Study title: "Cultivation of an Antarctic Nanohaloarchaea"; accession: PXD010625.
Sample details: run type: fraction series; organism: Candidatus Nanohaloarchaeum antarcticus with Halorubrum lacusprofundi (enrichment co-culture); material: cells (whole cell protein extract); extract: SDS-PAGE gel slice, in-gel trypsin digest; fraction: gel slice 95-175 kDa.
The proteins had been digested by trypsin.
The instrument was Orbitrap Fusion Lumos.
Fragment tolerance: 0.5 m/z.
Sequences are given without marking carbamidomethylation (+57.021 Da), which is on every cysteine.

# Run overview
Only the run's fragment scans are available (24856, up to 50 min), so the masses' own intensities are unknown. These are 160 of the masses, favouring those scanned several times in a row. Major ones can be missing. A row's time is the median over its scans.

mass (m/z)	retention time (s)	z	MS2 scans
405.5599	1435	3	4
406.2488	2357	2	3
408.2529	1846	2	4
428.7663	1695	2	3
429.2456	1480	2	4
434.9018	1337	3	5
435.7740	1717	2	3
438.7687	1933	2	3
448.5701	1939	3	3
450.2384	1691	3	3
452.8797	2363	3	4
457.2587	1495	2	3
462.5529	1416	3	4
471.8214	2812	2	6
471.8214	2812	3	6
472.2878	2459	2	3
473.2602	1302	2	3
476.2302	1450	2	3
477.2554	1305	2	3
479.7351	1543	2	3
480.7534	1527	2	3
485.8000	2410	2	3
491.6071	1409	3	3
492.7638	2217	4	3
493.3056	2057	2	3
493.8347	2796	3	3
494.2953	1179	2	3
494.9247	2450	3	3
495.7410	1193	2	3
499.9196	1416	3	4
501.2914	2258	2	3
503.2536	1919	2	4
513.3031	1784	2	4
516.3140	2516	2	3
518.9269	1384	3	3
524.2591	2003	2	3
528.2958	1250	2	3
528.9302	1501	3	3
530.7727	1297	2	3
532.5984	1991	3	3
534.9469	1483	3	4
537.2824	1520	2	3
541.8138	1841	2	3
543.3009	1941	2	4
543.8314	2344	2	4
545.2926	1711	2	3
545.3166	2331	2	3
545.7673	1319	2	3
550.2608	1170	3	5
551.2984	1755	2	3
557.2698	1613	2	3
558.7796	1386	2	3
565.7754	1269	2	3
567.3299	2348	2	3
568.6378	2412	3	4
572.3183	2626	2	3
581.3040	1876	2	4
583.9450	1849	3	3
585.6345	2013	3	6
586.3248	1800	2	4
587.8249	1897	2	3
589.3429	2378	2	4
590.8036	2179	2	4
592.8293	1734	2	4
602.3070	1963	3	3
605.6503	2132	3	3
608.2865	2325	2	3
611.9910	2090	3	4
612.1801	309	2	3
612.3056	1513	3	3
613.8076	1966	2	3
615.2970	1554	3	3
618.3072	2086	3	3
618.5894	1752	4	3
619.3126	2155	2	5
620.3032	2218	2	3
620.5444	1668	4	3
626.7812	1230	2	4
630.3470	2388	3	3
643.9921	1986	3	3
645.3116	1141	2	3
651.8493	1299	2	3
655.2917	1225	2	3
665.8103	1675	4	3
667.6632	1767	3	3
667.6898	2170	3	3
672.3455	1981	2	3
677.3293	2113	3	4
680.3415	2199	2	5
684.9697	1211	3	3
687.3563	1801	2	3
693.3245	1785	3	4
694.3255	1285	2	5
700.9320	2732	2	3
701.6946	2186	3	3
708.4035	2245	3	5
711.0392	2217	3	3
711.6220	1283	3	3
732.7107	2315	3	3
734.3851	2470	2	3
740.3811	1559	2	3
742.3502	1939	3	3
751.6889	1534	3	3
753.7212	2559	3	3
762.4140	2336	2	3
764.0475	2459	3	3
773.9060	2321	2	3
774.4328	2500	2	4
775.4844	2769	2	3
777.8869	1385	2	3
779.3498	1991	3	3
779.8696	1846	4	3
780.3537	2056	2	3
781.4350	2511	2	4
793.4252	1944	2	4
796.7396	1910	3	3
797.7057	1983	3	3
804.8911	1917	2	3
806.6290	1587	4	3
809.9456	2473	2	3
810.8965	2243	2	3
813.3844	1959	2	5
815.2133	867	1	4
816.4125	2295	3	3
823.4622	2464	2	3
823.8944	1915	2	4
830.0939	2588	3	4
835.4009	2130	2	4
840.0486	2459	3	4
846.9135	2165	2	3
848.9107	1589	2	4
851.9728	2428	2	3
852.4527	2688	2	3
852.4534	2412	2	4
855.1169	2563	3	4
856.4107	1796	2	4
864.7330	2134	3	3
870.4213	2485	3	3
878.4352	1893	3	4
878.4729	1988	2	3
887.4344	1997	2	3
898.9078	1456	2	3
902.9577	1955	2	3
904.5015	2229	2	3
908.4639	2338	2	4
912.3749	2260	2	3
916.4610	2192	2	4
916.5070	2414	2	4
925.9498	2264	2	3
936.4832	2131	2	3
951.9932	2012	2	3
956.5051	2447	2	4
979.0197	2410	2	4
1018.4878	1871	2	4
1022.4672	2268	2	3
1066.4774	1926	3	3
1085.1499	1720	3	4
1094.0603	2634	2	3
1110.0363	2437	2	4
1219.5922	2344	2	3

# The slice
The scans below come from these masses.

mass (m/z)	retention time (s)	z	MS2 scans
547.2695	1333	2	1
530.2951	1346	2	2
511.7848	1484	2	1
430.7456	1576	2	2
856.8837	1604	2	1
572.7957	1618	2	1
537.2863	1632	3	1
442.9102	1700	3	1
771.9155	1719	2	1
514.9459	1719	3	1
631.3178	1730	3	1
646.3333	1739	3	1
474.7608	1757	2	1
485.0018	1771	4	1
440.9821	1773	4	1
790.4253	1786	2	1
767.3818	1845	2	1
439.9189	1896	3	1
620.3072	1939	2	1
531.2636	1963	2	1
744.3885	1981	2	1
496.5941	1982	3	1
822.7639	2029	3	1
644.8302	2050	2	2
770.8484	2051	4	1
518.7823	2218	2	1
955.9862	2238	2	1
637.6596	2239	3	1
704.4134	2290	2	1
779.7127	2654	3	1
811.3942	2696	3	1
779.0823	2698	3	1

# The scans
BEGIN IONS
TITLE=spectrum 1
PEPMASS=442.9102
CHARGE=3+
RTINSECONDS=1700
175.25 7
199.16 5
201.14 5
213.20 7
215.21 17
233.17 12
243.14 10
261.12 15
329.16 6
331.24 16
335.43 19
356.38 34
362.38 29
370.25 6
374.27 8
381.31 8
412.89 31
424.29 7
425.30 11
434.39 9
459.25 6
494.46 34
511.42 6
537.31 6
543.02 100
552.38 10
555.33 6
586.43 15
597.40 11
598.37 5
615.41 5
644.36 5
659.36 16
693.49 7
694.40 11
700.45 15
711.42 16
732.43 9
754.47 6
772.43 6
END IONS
Suggested sequence: LEPYLPAPDRR (almost certain)
Ion assignments:
y1 175.25
a2 215.21
b2 243.14
y2 331.24
y6++ 356.38
y9+++ 362.38
y7++ 412.89
y8++ 494.46
y9++ 543.02
y6-H2O 693.49
y6-NH3 694.40
y6 711.42

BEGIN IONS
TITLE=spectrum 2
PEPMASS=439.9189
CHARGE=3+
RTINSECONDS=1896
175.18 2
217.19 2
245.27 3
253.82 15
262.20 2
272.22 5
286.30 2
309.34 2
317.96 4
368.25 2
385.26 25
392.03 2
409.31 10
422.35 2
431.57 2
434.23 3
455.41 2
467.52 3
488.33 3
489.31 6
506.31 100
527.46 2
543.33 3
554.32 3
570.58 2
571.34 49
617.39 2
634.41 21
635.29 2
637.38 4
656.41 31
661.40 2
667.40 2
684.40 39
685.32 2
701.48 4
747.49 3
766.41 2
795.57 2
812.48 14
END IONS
Suggested sequence: RLDWIKPFSR (almost certain)
Ion assignments:
y1 175.18
y4++ 253.82
y2 262.20
y5++ 317.96
b3-NH3 368.25
b3 385.26
y3 409.31
y7++ 467.52
y4-H2O 488.33
y4-NH3 489.31
y4 506.31
a4 543.33
b4-NH3 554.32
b4 571.34
y5-NH3 617.39
y5 634.41
y5 M+1 635.29
b5-NH3 667.40
b5 684.40
b5 M+1 685.32
y6 747.49
b6 812.48

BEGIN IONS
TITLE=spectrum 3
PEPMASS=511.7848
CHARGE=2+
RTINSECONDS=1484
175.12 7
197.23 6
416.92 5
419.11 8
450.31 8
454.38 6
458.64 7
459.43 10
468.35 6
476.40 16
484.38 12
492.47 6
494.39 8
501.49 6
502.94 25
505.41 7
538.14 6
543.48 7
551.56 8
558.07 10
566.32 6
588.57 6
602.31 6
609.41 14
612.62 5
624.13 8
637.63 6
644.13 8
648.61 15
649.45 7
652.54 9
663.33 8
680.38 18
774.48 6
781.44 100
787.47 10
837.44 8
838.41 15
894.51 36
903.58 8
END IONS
Suggested sequence: KITAAFTDR (almost certain)
Ion assignments:
y1 175.12
b5-NH3 468.35
precursor-H2O++ 502.94
y5 609.41
y6-NH3 663.33
y6 680.38
y7 781.44
y8 894.51

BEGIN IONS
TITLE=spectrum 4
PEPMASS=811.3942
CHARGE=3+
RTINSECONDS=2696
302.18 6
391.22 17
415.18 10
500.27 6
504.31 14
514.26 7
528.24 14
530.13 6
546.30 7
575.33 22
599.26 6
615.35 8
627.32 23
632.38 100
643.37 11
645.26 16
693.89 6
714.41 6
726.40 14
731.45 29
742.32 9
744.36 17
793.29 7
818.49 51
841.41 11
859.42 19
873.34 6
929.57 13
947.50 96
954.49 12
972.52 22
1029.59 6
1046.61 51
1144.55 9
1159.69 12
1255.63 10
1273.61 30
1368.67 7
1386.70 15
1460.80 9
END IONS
Suggested sequence: EATEDVVDIGDELVESVGALSER (almost certain)
Ion assignments:
b3 302.18
y3 391.22
y4 504.31
b5-H2O 528.24
b5 546.30
y5 575.33
y6-NH3 615.35
b6-H2O 627.32
y6 632.38
b6 645.26
y7-NH3 714.41
b7-H2O 726.40
y7 731.45
b7 744.36
y8 818.49
b8-H2O 841.41
b8 859.42
b18++ or y9-H2O 929.57
y9 947.50
b9-H2O 954.49
b9 972.52
y10 1046.61
b11 1144.55
y11 1159.69
b12-H2O 1255.63
b12 1273.61
b13-H2O 1368.67
b13 1386.70
y14 1460.80

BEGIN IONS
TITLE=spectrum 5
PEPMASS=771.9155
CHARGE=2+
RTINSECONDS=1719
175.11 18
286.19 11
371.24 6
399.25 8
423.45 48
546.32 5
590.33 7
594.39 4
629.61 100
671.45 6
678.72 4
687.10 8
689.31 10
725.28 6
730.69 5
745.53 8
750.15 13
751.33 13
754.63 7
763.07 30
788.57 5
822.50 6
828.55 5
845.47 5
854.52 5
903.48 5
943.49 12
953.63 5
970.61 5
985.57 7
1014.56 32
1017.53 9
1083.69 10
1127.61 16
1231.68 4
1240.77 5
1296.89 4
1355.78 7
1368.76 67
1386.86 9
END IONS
Suggested sequence: VADLIADRVGATADR (almost certain)
Ion assignments:
y1 175.11
b3 286.19
a4 371.24
b4 399.25
y8++ 423.45
y6 590.33
y12++ 629.61
y7-H2O 671.45
y13++ 687.10
y7 689.31
precursor-H2O++ 763.07
y8-NH3 828.55
y8 845.47
b8 854.52
y9-NH3 943.49
b9 953.63
y10-NH3 1014.56
y11-NH3 1127.61
y12-NH3 1240.77
y13-NH3 1355.78
b14 1368.76

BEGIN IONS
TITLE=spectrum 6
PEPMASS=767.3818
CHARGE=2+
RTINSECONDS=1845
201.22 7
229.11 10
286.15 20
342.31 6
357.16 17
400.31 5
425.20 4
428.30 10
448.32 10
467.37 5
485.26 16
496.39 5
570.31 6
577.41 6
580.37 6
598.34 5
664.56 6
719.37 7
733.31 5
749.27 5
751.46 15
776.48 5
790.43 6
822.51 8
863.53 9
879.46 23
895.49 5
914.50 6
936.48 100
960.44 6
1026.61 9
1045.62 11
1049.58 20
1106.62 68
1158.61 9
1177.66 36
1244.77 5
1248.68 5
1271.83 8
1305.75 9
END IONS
Suggested sequence: DLGAAGLGGASSEMVAK (almost certain)
Ion assignments:
b2 229.11
b3 286.15
b4 357.16
a5 400.31
b5 428.30
y4 448.32
b6-H2O 467.37
b6 485.26
a7 570.31
y5 577.41
b7-H2O 580.37
b7 598.34
y6 664.56
y7 751.46
y8 822.51
y9 879.46
y10 936.48
y11 1049.58
y12 1106.62
y13 1177.66
y14 1248.68
y15 1305.75

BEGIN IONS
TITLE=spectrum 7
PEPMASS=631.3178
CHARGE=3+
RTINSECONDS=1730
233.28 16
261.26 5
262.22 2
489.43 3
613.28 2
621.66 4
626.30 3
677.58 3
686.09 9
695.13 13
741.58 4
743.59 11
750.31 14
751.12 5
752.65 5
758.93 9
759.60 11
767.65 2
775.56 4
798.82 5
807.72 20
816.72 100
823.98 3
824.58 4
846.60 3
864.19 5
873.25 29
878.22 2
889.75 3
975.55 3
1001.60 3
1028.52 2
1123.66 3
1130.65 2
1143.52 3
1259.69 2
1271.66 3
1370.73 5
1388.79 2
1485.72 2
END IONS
Suggested sequence: FLDQEEEQLRDKVDK (almost certain)
Ion assignments:
a2 233.28
b2 261.26
y4 489.43
y11-H2O++ 686.09
y11++ 695.13
y6-NH3 743.59
y12-H2O++ or y12-NH3++ 750.31
y12++ 758.93
y13-H2O++ or b13-NH3++ 807.72
y13++ 816.72
y8 1001.60
y9 1130.65
y10 1259.69
b10-NH3 1271.66
y11-H2O 1370.73
y11 1388.79

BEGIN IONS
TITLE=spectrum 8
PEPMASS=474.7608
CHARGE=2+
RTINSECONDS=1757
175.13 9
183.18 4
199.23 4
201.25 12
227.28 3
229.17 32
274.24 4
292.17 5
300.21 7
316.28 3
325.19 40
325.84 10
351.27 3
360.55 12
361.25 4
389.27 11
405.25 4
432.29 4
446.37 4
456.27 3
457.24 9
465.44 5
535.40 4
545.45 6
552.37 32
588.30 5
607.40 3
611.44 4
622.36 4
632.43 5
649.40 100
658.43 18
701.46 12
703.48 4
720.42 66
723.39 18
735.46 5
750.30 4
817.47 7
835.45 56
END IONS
Suggested sequence: LDAPYTLR (about even); LDAPYTIR (about even)
I/L variants: identical fragment masses.
Ion assignments, taking the likeliest candidate:
y1 175.13
a2 201.25
b2 229.17
b3 300.21
y5++ 325.19
y6++ 360.55
y3 389.27
y4-NH3 535.40
y4 552.37
y5-NH3 632.43
y5 649.40
y6-NH3 703.48
y6 720.42
y7-H2O 817.47
y7 835.45

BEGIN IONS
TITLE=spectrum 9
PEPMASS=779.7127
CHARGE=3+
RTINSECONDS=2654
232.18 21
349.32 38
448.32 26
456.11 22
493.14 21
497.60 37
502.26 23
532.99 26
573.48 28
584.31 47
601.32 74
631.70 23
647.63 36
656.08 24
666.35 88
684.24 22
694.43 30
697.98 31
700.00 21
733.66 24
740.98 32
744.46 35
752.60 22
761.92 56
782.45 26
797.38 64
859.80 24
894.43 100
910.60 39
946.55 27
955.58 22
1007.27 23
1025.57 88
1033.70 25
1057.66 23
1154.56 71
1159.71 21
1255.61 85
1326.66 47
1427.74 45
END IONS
Suggested sequence: CVNAGVPVITATEMLDSMVSSR (almost certain)
Ion assignments:
a2 232.18
y3 349.32
y4 448.32
b5 502.26
b11-H2O++ 532.99
b6-NH3 584.31
b6 601.32
y6 666.35
b8 797.38
y8 894.43
b9 910.60
y9 1025.57
y10 1154.56
y11 1255.61
y12 1326.66
y13 1427.74

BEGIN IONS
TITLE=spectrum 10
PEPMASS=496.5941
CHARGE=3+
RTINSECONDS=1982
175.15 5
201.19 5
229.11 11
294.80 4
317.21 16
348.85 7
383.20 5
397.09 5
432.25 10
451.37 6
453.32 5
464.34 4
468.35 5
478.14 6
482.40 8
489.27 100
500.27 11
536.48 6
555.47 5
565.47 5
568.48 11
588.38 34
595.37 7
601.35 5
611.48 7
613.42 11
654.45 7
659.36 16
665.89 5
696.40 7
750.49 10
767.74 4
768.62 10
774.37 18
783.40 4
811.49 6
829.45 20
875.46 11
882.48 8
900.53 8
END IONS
Suggested sequence: VEIGTLTDAVGDAAR (almost certain)
Ion assignments:
y1 175.15
a2 201.19
b2 229.11
y6++ 294.80
y3 317.21
b7-H2O++ 348.85
y4 432.25
y5 489.27
b5 500.27
y6 588.38
b6-H2O 595.37
b6 613.42
y7 659.36
b7-H2O 696.40
y8 774.37
b8-H2O 811.49
b8 829.45
y9 875.46
b9-H2O 882.48
b9 900.53

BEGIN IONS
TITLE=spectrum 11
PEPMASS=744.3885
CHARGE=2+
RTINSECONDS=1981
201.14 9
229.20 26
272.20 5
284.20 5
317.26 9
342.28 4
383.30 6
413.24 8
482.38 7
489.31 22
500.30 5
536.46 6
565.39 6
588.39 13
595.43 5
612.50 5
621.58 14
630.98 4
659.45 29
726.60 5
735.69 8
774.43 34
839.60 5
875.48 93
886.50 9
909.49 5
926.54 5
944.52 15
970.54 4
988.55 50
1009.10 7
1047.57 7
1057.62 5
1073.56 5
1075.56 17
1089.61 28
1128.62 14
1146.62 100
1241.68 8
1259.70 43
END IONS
Same neutral mass as scan 10, in a different charge state and at about the same time. The peaks in common include scan 10's b2, b5, y3, y5, y6, y7, y8 and y9.
Suggested sequence: VEIGTLTDAVGDAAR (almost certain)
Ion assignments:
a2 201.14
b2 229.20
y3 317.26
b3 342.28
b5-H2O 482.38
y5 489.31
b5 500.30
y11-H2O++ 536.46
y6 588.39
b6-H2O 595.43
y13-H2O++ 621.58
y7 659.45
y8 774.43
y9 875.48
y10-H2O 970.54
y10 988.55
y11 1089.61
y12-H2O 1128.62
y12 1146.62
y13-H2O 1241.68
y13 1259.70

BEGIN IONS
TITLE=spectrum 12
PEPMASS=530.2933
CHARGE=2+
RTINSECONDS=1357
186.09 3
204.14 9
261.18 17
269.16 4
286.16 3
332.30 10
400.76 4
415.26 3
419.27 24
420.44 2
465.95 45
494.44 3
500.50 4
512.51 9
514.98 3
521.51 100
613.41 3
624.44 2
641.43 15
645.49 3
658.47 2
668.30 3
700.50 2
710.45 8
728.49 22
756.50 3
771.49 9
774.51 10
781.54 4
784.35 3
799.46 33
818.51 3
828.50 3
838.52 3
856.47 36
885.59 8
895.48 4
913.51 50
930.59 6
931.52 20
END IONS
Suggested sequence: EREILSAGGK (almost certain)
Ion assignments:
y2-H2O 186.09
y2 204.14
y3 261.18
b2-NH3 269.16
b2 286.16
y4 332.30
b3 415.26
y5 419.27
y5 M+1 420.44
y9++ 465.95
precursor-H2O++ 521.51
a5 613.41
b5-NH3 624.44
b5 641.43
y7 645.49
a6 700.50
b6-H2O 710.45
b6 728.49
y8-H2O 756.50
a7 771.49
y8 774.51
b7-H2O 781.54
b7 799.46
a8 828.50
b8-H2O 838.52
b8 856.47
a9 885.59
b9-H2O 895.48
b9 913.51
y9 930.59

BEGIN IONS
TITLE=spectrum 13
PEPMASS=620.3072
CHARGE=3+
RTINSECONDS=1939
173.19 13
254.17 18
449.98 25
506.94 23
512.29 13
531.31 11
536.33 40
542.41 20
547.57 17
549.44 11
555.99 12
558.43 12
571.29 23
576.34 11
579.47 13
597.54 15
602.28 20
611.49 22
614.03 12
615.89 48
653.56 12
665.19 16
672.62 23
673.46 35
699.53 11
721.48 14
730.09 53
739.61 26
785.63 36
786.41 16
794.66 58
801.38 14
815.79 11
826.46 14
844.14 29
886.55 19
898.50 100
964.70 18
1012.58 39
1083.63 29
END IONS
Suggested sequence: ATVEDLFANPQHPYTR (almost certain)
Ion assignments:
b2 173.19
b3-H2O 254.17
y7++ 449.98
y8++ 506.94
y4 536.33
y9++ 542.41
y10++ 615.89
b12-H2O++ 653.56
y11++ 672.62
y5 673.46
y12++ 730.09
y13-H2O++ 785.63
y13++ 794.66
y6 801.38
y14++ 844.14
y7 898.50
y8 1012.58
y9 1083.63

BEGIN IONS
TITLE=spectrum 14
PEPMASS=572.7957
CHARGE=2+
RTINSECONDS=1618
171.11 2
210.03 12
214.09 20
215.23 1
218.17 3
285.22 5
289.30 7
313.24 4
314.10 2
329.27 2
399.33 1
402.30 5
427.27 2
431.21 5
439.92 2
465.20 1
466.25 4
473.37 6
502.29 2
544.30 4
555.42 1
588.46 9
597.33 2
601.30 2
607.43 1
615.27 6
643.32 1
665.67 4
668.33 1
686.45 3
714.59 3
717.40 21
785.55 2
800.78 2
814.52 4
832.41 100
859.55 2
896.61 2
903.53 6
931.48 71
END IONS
Suggested sequence: GGVVDEDALAAK (almost certain)
Ion assignments:
b3 214.09
y2 218.17
a4 285.22
y3 289.30
b4 313.24
y4 402.30
y9++ 466.25
y5 473.37
y11++ 544.30
y6 588.46
y7 717.40
y8-H2O 814.52
y8 832.41
y9 931.48

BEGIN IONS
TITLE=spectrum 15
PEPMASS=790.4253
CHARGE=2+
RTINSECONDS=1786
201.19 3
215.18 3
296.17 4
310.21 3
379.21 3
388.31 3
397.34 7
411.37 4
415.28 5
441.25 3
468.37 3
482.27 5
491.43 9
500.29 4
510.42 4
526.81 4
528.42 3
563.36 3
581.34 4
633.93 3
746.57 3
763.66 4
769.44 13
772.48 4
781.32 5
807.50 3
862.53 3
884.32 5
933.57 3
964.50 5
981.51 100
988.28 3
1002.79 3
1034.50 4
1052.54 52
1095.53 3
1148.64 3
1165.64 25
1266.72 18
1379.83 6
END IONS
Suggested sequence: VTLTLAPDSQLHER (almost certain)
Ion assignments:
b2 201.19
b3-H2O 296.17
b4-H2O 397.34
b4 415.28
y3 441.25
y8-H2O++ 482.27
y8++ 491.43
a5 500.29
b5-H2O 510.42
y9++ 526.81
b5 528.42
b6-H2O 581.34
y11++ 633.93
y6 769.44
y7 884.32
y8-NH3 964.50
y8 981.51
y9-H2O 1034.50
y9 1052.54
y10-NH3 1148.64
y10 1165.64
y11 1266.72
y12 1379.83

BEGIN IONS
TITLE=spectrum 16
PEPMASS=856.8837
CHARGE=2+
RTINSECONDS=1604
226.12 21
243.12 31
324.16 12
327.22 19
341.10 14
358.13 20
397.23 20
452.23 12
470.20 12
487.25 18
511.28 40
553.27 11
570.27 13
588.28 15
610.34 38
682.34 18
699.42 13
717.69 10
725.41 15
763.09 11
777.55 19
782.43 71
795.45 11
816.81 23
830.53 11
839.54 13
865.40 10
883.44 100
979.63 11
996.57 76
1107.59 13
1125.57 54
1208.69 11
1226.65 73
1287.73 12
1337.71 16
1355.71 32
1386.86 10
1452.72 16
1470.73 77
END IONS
Suggested sequence: NQDETELTGDVNYSK (almost certain)
Ion assignments:
b2-NH3 226.12
b2 243.12
b3-NH3 341.10
b3 358.13
y3 397.23
b4-NH3 470.20
b4 487.25
y4 511.28
b5-H2O 570.27
b5 588.28
y5 610.34
b6-H2O 699.42
y6 725.41
y7 782.43
b7 830.53
y8-H2O 865.40
y8 883.44
y9 996.57
y10-H2O 1107.59
y10 1125.57
y11-H2O 1208.69
y11 1226.65
y12-H2O 1337.71
y12 1355.71
y13-H2O 1452.72
y13 1470.73

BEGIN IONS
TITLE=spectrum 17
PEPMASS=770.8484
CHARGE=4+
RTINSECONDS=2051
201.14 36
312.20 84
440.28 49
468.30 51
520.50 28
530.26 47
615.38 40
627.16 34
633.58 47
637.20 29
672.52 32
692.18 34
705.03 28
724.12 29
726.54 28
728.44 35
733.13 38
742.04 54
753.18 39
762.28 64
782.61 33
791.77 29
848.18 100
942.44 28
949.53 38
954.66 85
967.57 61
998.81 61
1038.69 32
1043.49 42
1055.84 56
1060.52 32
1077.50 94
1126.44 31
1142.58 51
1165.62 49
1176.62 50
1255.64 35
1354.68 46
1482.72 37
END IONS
Suggested sequence: unassigned

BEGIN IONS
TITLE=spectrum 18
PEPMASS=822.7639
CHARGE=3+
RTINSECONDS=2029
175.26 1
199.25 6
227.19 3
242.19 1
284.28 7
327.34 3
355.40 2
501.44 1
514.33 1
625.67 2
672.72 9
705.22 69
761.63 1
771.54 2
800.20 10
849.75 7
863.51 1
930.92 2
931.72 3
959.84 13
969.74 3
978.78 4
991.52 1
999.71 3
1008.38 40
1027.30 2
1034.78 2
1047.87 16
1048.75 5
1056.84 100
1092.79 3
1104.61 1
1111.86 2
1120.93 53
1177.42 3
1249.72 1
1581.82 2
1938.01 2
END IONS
Suggested sequence: LIGAPPGYVGYEQGGYLTEAVRR (almost certain)
Ion assignments:
a2 199.25
b2 227.19
b3 284.28
a4 327.34
y18+++ 672.72
y14++ 800.20
y15++ 849.75
y17++ 959.84
y18++ 1008.38
y19-H2O++ or y19-NH3++ 1047.87
y19++ 1056.84
y21++ 1120.93
y22++ 1177.42
y11 1249.72
a19 1938.01

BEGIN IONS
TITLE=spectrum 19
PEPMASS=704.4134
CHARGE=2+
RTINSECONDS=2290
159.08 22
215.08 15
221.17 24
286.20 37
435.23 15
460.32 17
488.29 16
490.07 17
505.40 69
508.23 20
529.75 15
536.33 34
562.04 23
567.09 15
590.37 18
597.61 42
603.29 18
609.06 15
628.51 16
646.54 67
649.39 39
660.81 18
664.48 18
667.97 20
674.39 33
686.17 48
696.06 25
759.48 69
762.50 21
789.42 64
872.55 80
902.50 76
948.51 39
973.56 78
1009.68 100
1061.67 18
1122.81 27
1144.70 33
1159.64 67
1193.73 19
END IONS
Suggested sequence: DVALHLLGELTVK (almost certain)
Ion assignments:
b2 215.08
b3 286.20
y4 460.32
y9++ 505.40
b5 536.33
y10++ 562.04
y11++ 597.61
y6-H2O 628.51
y6 646.54
b6 649.39
y7 759.48
b7 762.50
y8 872.55
b9 948.51
y9 1009.68
b10 1061.67
y10 1122.81
b11-H2O 1144.70
y11 1193.73

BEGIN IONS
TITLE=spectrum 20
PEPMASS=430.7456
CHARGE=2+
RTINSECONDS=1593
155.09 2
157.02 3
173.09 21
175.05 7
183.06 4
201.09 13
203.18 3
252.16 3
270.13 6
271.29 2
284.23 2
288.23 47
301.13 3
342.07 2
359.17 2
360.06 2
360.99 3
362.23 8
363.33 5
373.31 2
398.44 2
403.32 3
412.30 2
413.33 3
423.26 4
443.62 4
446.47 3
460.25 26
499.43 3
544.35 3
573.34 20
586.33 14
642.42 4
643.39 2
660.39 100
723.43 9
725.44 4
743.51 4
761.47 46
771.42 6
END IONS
Suggested sequence: VTSIGDIR (almost certain)
Ion assignments:
a2 173.09
y1 175.05
b2-H2O 183.06
b2 201.09
y2 288.23
y3 403.32
y4 460.25
y5 or b6 573.34
y6-H2O 642.42
y6 660.39
y7-H2O 743.51
y7 761.47

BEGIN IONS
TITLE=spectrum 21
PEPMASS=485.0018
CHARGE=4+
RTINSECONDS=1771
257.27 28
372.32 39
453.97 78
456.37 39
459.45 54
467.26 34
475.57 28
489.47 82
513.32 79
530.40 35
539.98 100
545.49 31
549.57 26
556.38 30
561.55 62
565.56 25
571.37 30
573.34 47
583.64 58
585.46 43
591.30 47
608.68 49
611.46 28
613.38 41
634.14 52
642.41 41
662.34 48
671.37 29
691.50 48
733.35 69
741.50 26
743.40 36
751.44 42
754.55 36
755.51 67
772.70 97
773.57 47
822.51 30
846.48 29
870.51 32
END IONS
Suggested sequence: AIAHYDTSTAYVEALRR (almost certain)
Ion assignments:
y8++ 489.47
y9++ 539.98
b5 556.38
y14+++ 561.55
y10++ 583.64
y11++ 634.14
b6 671.37
y12++ 691.50
y6 743.40

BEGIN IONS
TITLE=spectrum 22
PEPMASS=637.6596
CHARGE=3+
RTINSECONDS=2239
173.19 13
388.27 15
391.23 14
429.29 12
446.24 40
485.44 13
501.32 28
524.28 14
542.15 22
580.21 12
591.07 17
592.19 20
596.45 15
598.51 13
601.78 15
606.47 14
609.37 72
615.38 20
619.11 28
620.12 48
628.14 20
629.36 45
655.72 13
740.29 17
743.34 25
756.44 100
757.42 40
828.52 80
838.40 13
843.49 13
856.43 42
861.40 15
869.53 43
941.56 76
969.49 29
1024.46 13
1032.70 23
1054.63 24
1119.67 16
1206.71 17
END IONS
Suggested sequence: SIGYVGQSSYLFYGTIR (highly likely)
Ion assignments:
a2 173.19
y4-NH3 429.29
y4 446.24
y5 609.37
y6 756.44
y6 M+1 757.42
b9-H2O 861.40
y7 869.53
b10-H2O 1024.46
y8 1032.70
y9 1119.67
y10 1206.71

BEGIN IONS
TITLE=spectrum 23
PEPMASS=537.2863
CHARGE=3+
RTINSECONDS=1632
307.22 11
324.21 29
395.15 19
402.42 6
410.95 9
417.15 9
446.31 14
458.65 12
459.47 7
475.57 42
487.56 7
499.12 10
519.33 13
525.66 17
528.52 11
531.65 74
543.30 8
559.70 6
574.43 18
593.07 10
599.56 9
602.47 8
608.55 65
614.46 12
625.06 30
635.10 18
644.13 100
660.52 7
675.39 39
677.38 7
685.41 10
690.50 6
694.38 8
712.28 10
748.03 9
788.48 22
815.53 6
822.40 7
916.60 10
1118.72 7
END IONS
Suggested sequence: WHAPSDKLTQSIAR (almost certain)
Ion assignments:
b2 324.21
b3 395.15
y4 446.31
y8++ 458.65
y13+++ 475.57
precursor-H2O+++ 531.65
y10++ 559.70
y5 574.43
y11-H2O++ 599.56
y11++ 608.55
y12-H2O++ 635.10
y12++ 644.13
y6 675.39
b6 694.38
y13++ 712.28
y7 788.48
b7 822.40
y8 916.60
y10 1118.72

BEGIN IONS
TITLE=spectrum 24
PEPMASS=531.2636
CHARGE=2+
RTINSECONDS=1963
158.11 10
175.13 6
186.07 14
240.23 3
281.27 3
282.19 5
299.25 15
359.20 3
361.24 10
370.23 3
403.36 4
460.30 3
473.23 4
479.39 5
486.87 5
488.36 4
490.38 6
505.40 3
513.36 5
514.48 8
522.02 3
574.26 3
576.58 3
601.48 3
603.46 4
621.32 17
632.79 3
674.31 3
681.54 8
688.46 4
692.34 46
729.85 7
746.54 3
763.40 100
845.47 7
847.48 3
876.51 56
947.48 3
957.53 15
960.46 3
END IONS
Suggested sequence: NALAAMEWR (almost certain)
Ion assignments:
a2 or y1-NH3 158.11
y1 175.13
b2 186.07
b3-H2O 281.27
b3-NH3 282.19
b3 299.25
y2 361.24
b4 370.23
y3-NH3 473.23
y3 490.38
y4 621.32
y5-H2O 674.31
y5 692.34
y6 763.40
y7 876.51
y8 947.48

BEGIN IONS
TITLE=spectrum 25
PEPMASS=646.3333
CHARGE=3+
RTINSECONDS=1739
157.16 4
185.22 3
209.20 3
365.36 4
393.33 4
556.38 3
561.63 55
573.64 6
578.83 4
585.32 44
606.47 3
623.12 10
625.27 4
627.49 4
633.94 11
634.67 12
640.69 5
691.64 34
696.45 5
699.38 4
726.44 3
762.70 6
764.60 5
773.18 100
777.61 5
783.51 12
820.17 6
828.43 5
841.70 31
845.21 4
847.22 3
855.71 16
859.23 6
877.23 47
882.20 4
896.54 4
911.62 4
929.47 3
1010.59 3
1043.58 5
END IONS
Same neutral mass as scan 21, in a different charge state. Shared peaks include scan 21's b5, y11++, y12++ and y14+++.
Suggested sequence: AIAHYDTSTAYVEALRR (highly likely)
Ion assignments:
b2 185.22
b4 393.33
b5 556.38
y14+++ 561.63
y15+++ 585.32
y16+++ 623.12
y11++ 633.94
y12++ 691.64
y6-NH3 726.44
y13++ 773.18
y14++ 841.70
b8 859.23
y15++ 877.23
b16++ 882.20

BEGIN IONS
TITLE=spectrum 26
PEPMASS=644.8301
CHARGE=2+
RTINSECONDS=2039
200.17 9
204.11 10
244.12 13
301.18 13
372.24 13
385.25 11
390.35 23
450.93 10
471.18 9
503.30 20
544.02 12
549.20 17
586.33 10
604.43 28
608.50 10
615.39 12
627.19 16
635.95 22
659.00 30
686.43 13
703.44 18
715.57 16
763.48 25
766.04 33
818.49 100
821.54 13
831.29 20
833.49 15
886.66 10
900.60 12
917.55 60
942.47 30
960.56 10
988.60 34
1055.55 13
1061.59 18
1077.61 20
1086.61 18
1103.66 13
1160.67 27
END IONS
Suggested sequence: GAGDAVDVTLWGK (almost certain)
Ion assignments:
y2 204.11
b4 301.18
b5 372.24
y3 390.35
b6 471.18
y4 503.30
b7 586.33
y5 604.43
precursor-H2O++ 635.95
y6-NH3 686.43
y6 703.44
y7 818.49
y8 917.55
y9 988.60
y10-NH3 1086.61
y10 1103.66
y11 1160.67

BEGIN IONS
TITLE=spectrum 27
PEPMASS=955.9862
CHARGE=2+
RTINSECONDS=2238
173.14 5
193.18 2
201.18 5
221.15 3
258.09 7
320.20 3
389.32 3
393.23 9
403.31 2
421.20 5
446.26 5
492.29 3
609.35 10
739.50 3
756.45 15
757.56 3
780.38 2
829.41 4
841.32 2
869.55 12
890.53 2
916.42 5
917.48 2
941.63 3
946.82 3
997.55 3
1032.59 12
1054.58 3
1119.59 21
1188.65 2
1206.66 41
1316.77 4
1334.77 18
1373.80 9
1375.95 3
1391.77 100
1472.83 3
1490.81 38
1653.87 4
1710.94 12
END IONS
The same neutral mass as scan 22, in a different charge state and at about the same time. Shared peaks include that scan's y4, y5, y6, y7, y8, y9 and y10.
Suggested sequence: SIGYVGQSSYLFYGTIR (almost certain)
Ion assignments:
a2 173.14
b2 201.18
b3 258.09
y3 389.32
a4 393.23
b4-H2O 403.31
b4 421.20
y4 446.26
a5 492.29
y5 609.35
y6-NH3 739.50
y6 756.45
y6 M+1 757.56
y7 869.55
y8 1032.59
y9 1119.59
y10-H2O 1188.65
y10 1206.66
y11-H2O 1316.77
y11 1334.77
y12-H2O 1373.80
y12 1391.77
y13-H2O 1472.83
y13 1490.81
y14 1653.87
y15 1710.94

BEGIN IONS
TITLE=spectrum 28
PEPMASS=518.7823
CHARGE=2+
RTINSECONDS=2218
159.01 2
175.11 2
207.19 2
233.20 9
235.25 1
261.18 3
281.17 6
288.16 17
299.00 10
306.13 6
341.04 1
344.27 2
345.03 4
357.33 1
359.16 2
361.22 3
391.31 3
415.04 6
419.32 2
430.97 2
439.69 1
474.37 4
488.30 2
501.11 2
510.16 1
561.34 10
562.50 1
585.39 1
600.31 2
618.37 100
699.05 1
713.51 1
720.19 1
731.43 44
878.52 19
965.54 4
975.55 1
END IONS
Suggested sequence: ASFIGSLWR (almost certain)
Ion assignments:
y1 175.11
y4++ 281.17
b3-H2O 288.16
b3 306.13
y2 361.22
a4 391.31
y3 474.37
y4 561.34
y4 M+1 562.50
y5-H2O 600.31
y5 618.37
y6 731.43
y7 878.52
y8 965.54

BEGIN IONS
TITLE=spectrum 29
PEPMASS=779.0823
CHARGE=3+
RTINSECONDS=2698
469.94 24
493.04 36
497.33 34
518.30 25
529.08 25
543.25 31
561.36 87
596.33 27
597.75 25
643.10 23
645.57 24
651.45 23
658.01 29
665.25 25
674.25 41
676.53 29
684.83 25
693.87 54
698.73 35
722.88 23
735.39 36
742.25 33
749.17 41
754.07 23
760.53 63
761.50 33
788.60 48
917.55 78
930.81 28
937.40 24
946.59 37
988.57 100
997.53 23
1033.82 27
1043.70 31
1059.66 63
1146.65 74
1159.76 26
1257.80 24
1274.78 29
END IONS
Suggested sequence: VAINVVTSYLQSAAENLGLSER isolated at M+1 (almost certain)
Ion assignments:
b5 497.33
y5 561.36
b6 596.33
b13++ 674.25
y7 788.60
y8 917.55
y9 988.57
y10 1059.66
y11 1146.65
b12-H2O 1257.80
y12 1274.78

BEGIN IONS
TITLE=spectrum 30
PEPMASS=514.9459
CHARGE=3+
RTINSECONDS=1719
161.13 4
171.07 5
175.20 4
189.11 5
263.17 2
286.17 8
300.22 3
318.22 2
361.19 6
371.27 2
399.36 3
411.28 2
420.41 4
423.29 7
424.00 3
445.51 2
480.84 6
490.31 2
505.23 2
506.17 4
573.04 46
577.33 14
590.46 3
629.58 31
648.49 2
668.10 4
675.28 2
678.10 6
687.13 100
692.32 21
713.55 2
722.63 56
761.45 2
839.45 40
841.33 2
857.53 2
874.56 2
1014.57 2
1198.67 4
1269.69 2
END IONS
Same neutral mass as scan 5, in a different charge state and at about the same time. Shared peaks include that scan's b3, b4, y1, y6, y8++, y12++ and y13++.
Suggested sequence: VADLIADRVGATADR (almost certain)
Ion assignments:
b2 171.07
y1 175.20
b3 286.17
y3 361.19
a4 371.27
b4 399.36
y8++ 423.29
y9++ 480.84
b10++ 506.17
y11++ 573.04
y6 590.46
y12++ 629.58
y13-H2O++ 678.10
y13++ 687.13
y14++ 722.63
y10-NH3 1014.57

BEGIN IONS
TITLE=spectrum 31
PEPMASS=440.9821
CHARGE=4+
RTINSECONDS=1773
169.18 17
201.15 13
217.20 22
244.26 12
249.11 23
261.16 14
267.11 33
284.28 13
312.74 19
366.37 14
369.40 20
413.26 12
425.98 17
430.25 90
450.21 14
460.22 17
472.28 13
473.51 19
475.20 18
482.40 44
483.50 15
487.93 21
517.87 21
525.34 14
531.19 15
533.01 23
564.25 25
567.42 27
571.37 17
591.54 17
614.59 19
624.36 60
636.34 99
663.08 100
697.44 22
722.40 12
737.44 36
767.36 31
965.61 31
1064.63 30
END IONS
Suggested sequence: AVEHPYVDILGHPTGR (almost certain)
Ion assignments:
y5++ or y8+++ 284.28
y6++ 312.74
y7++ 369.40
y4-NH3 413.26
y8++ 425.98
y4 430.25
y14+++ 531.19
y10++ 533.01
y15+++ 564.25
y5 567.42
y11++ 614.59
y6 624.36
y12++ 663.08
b6 697.44
y13-H2O++ 722.40
y7 737.44
y9 965.61
y10 1064.63

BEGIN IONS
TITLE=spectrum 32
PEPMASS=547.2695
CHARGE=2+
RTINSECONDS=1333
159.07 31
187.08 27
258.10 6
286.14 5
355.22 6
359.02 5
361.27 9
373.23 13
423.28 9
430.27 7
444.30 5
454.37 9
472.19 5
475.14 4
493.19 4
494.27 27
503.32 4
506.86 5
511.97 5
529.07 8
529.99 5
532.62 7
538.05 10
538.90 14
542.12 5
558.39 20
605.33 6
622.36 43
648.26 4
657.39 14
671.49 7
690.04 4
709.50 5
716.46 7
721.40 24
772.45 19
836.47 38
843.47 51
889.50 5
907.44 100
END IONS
Suggested sequence: SVADVQATM[+15.9949]R (almost certain)
Ion assignments:
a2 159.07
b2 187.08
b3 258.10
b4-H2O 355.22
y6++ 361.27
b4 373.23
y3 423.28
a5 444.30
y8++ or b5-H2O 454.37
b5 472.19
y4 494.27
y5-NH3 605.33
y5 622.36
b7 671.49
y6 721.40
b8 772.45
y7 836.47
y8-H2O 889.50
y8 907.44

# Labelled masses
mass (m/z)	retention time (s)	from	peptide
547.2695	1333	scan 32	SVADVQATM[+15.9949]R
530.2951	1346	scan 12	EREILSAGGK
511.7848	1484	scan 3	KITAAFTDR
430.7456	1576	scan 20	VTSIGDIR
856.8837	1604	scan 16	NQDETELTGDVNYSK
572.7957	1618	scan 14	GGVVDEDALAAK
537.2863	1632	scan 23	WHAPSDKLTQSIAR
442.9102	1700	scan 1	LEPYLPAPDRR
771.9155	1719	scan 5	VADLIADRVGATADR
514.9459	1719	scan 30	VADLIADRVGATADR
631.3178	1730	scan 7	FLDQEEEQLRDKVDK
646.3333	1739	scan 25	AIAHYDTSTAYVEALRR
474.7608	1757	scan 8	LDAPYTLR (I or L uncertain)
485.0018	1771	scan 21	AIAHYDTSTAYVEALRR
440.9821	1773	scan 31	AVEHPYVDILGHPTGR
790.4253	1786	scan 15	VTLTLAPDSQLHER
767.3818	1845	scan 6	DLGAAGLGGASSEMVAK
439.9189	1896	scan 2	RLDWIKPFSR
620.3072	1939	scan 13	ATVEDLFANPQHPYTR
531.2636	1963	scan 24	NALAAMEWR
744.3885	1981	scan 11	VEIGTLTDAVGDAAR
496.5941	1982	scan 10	VEIGTLTDAVGDAAR
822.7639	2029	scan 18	LIGAPPGYVGYEQGGYLTEAVRR
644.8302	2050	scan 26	GAGDAVDVTLWGK
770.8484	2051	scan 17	unknown
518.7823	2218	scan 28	ASFIGSLWR
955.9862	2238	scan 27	SIGYVGQSSYLFYGTIR
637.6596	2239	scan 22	SIGYVGQSSYLFYGTIR
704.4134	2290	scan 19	DVALHLLGELTVK
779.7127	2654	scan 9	CVNAGVPVITATEMLDSMVSSR
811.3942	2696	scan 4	EATEDVVDIGDELVESVGALSER
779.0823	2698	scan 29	VAINVVTSYLQSAAENLGLSER isolated at M+1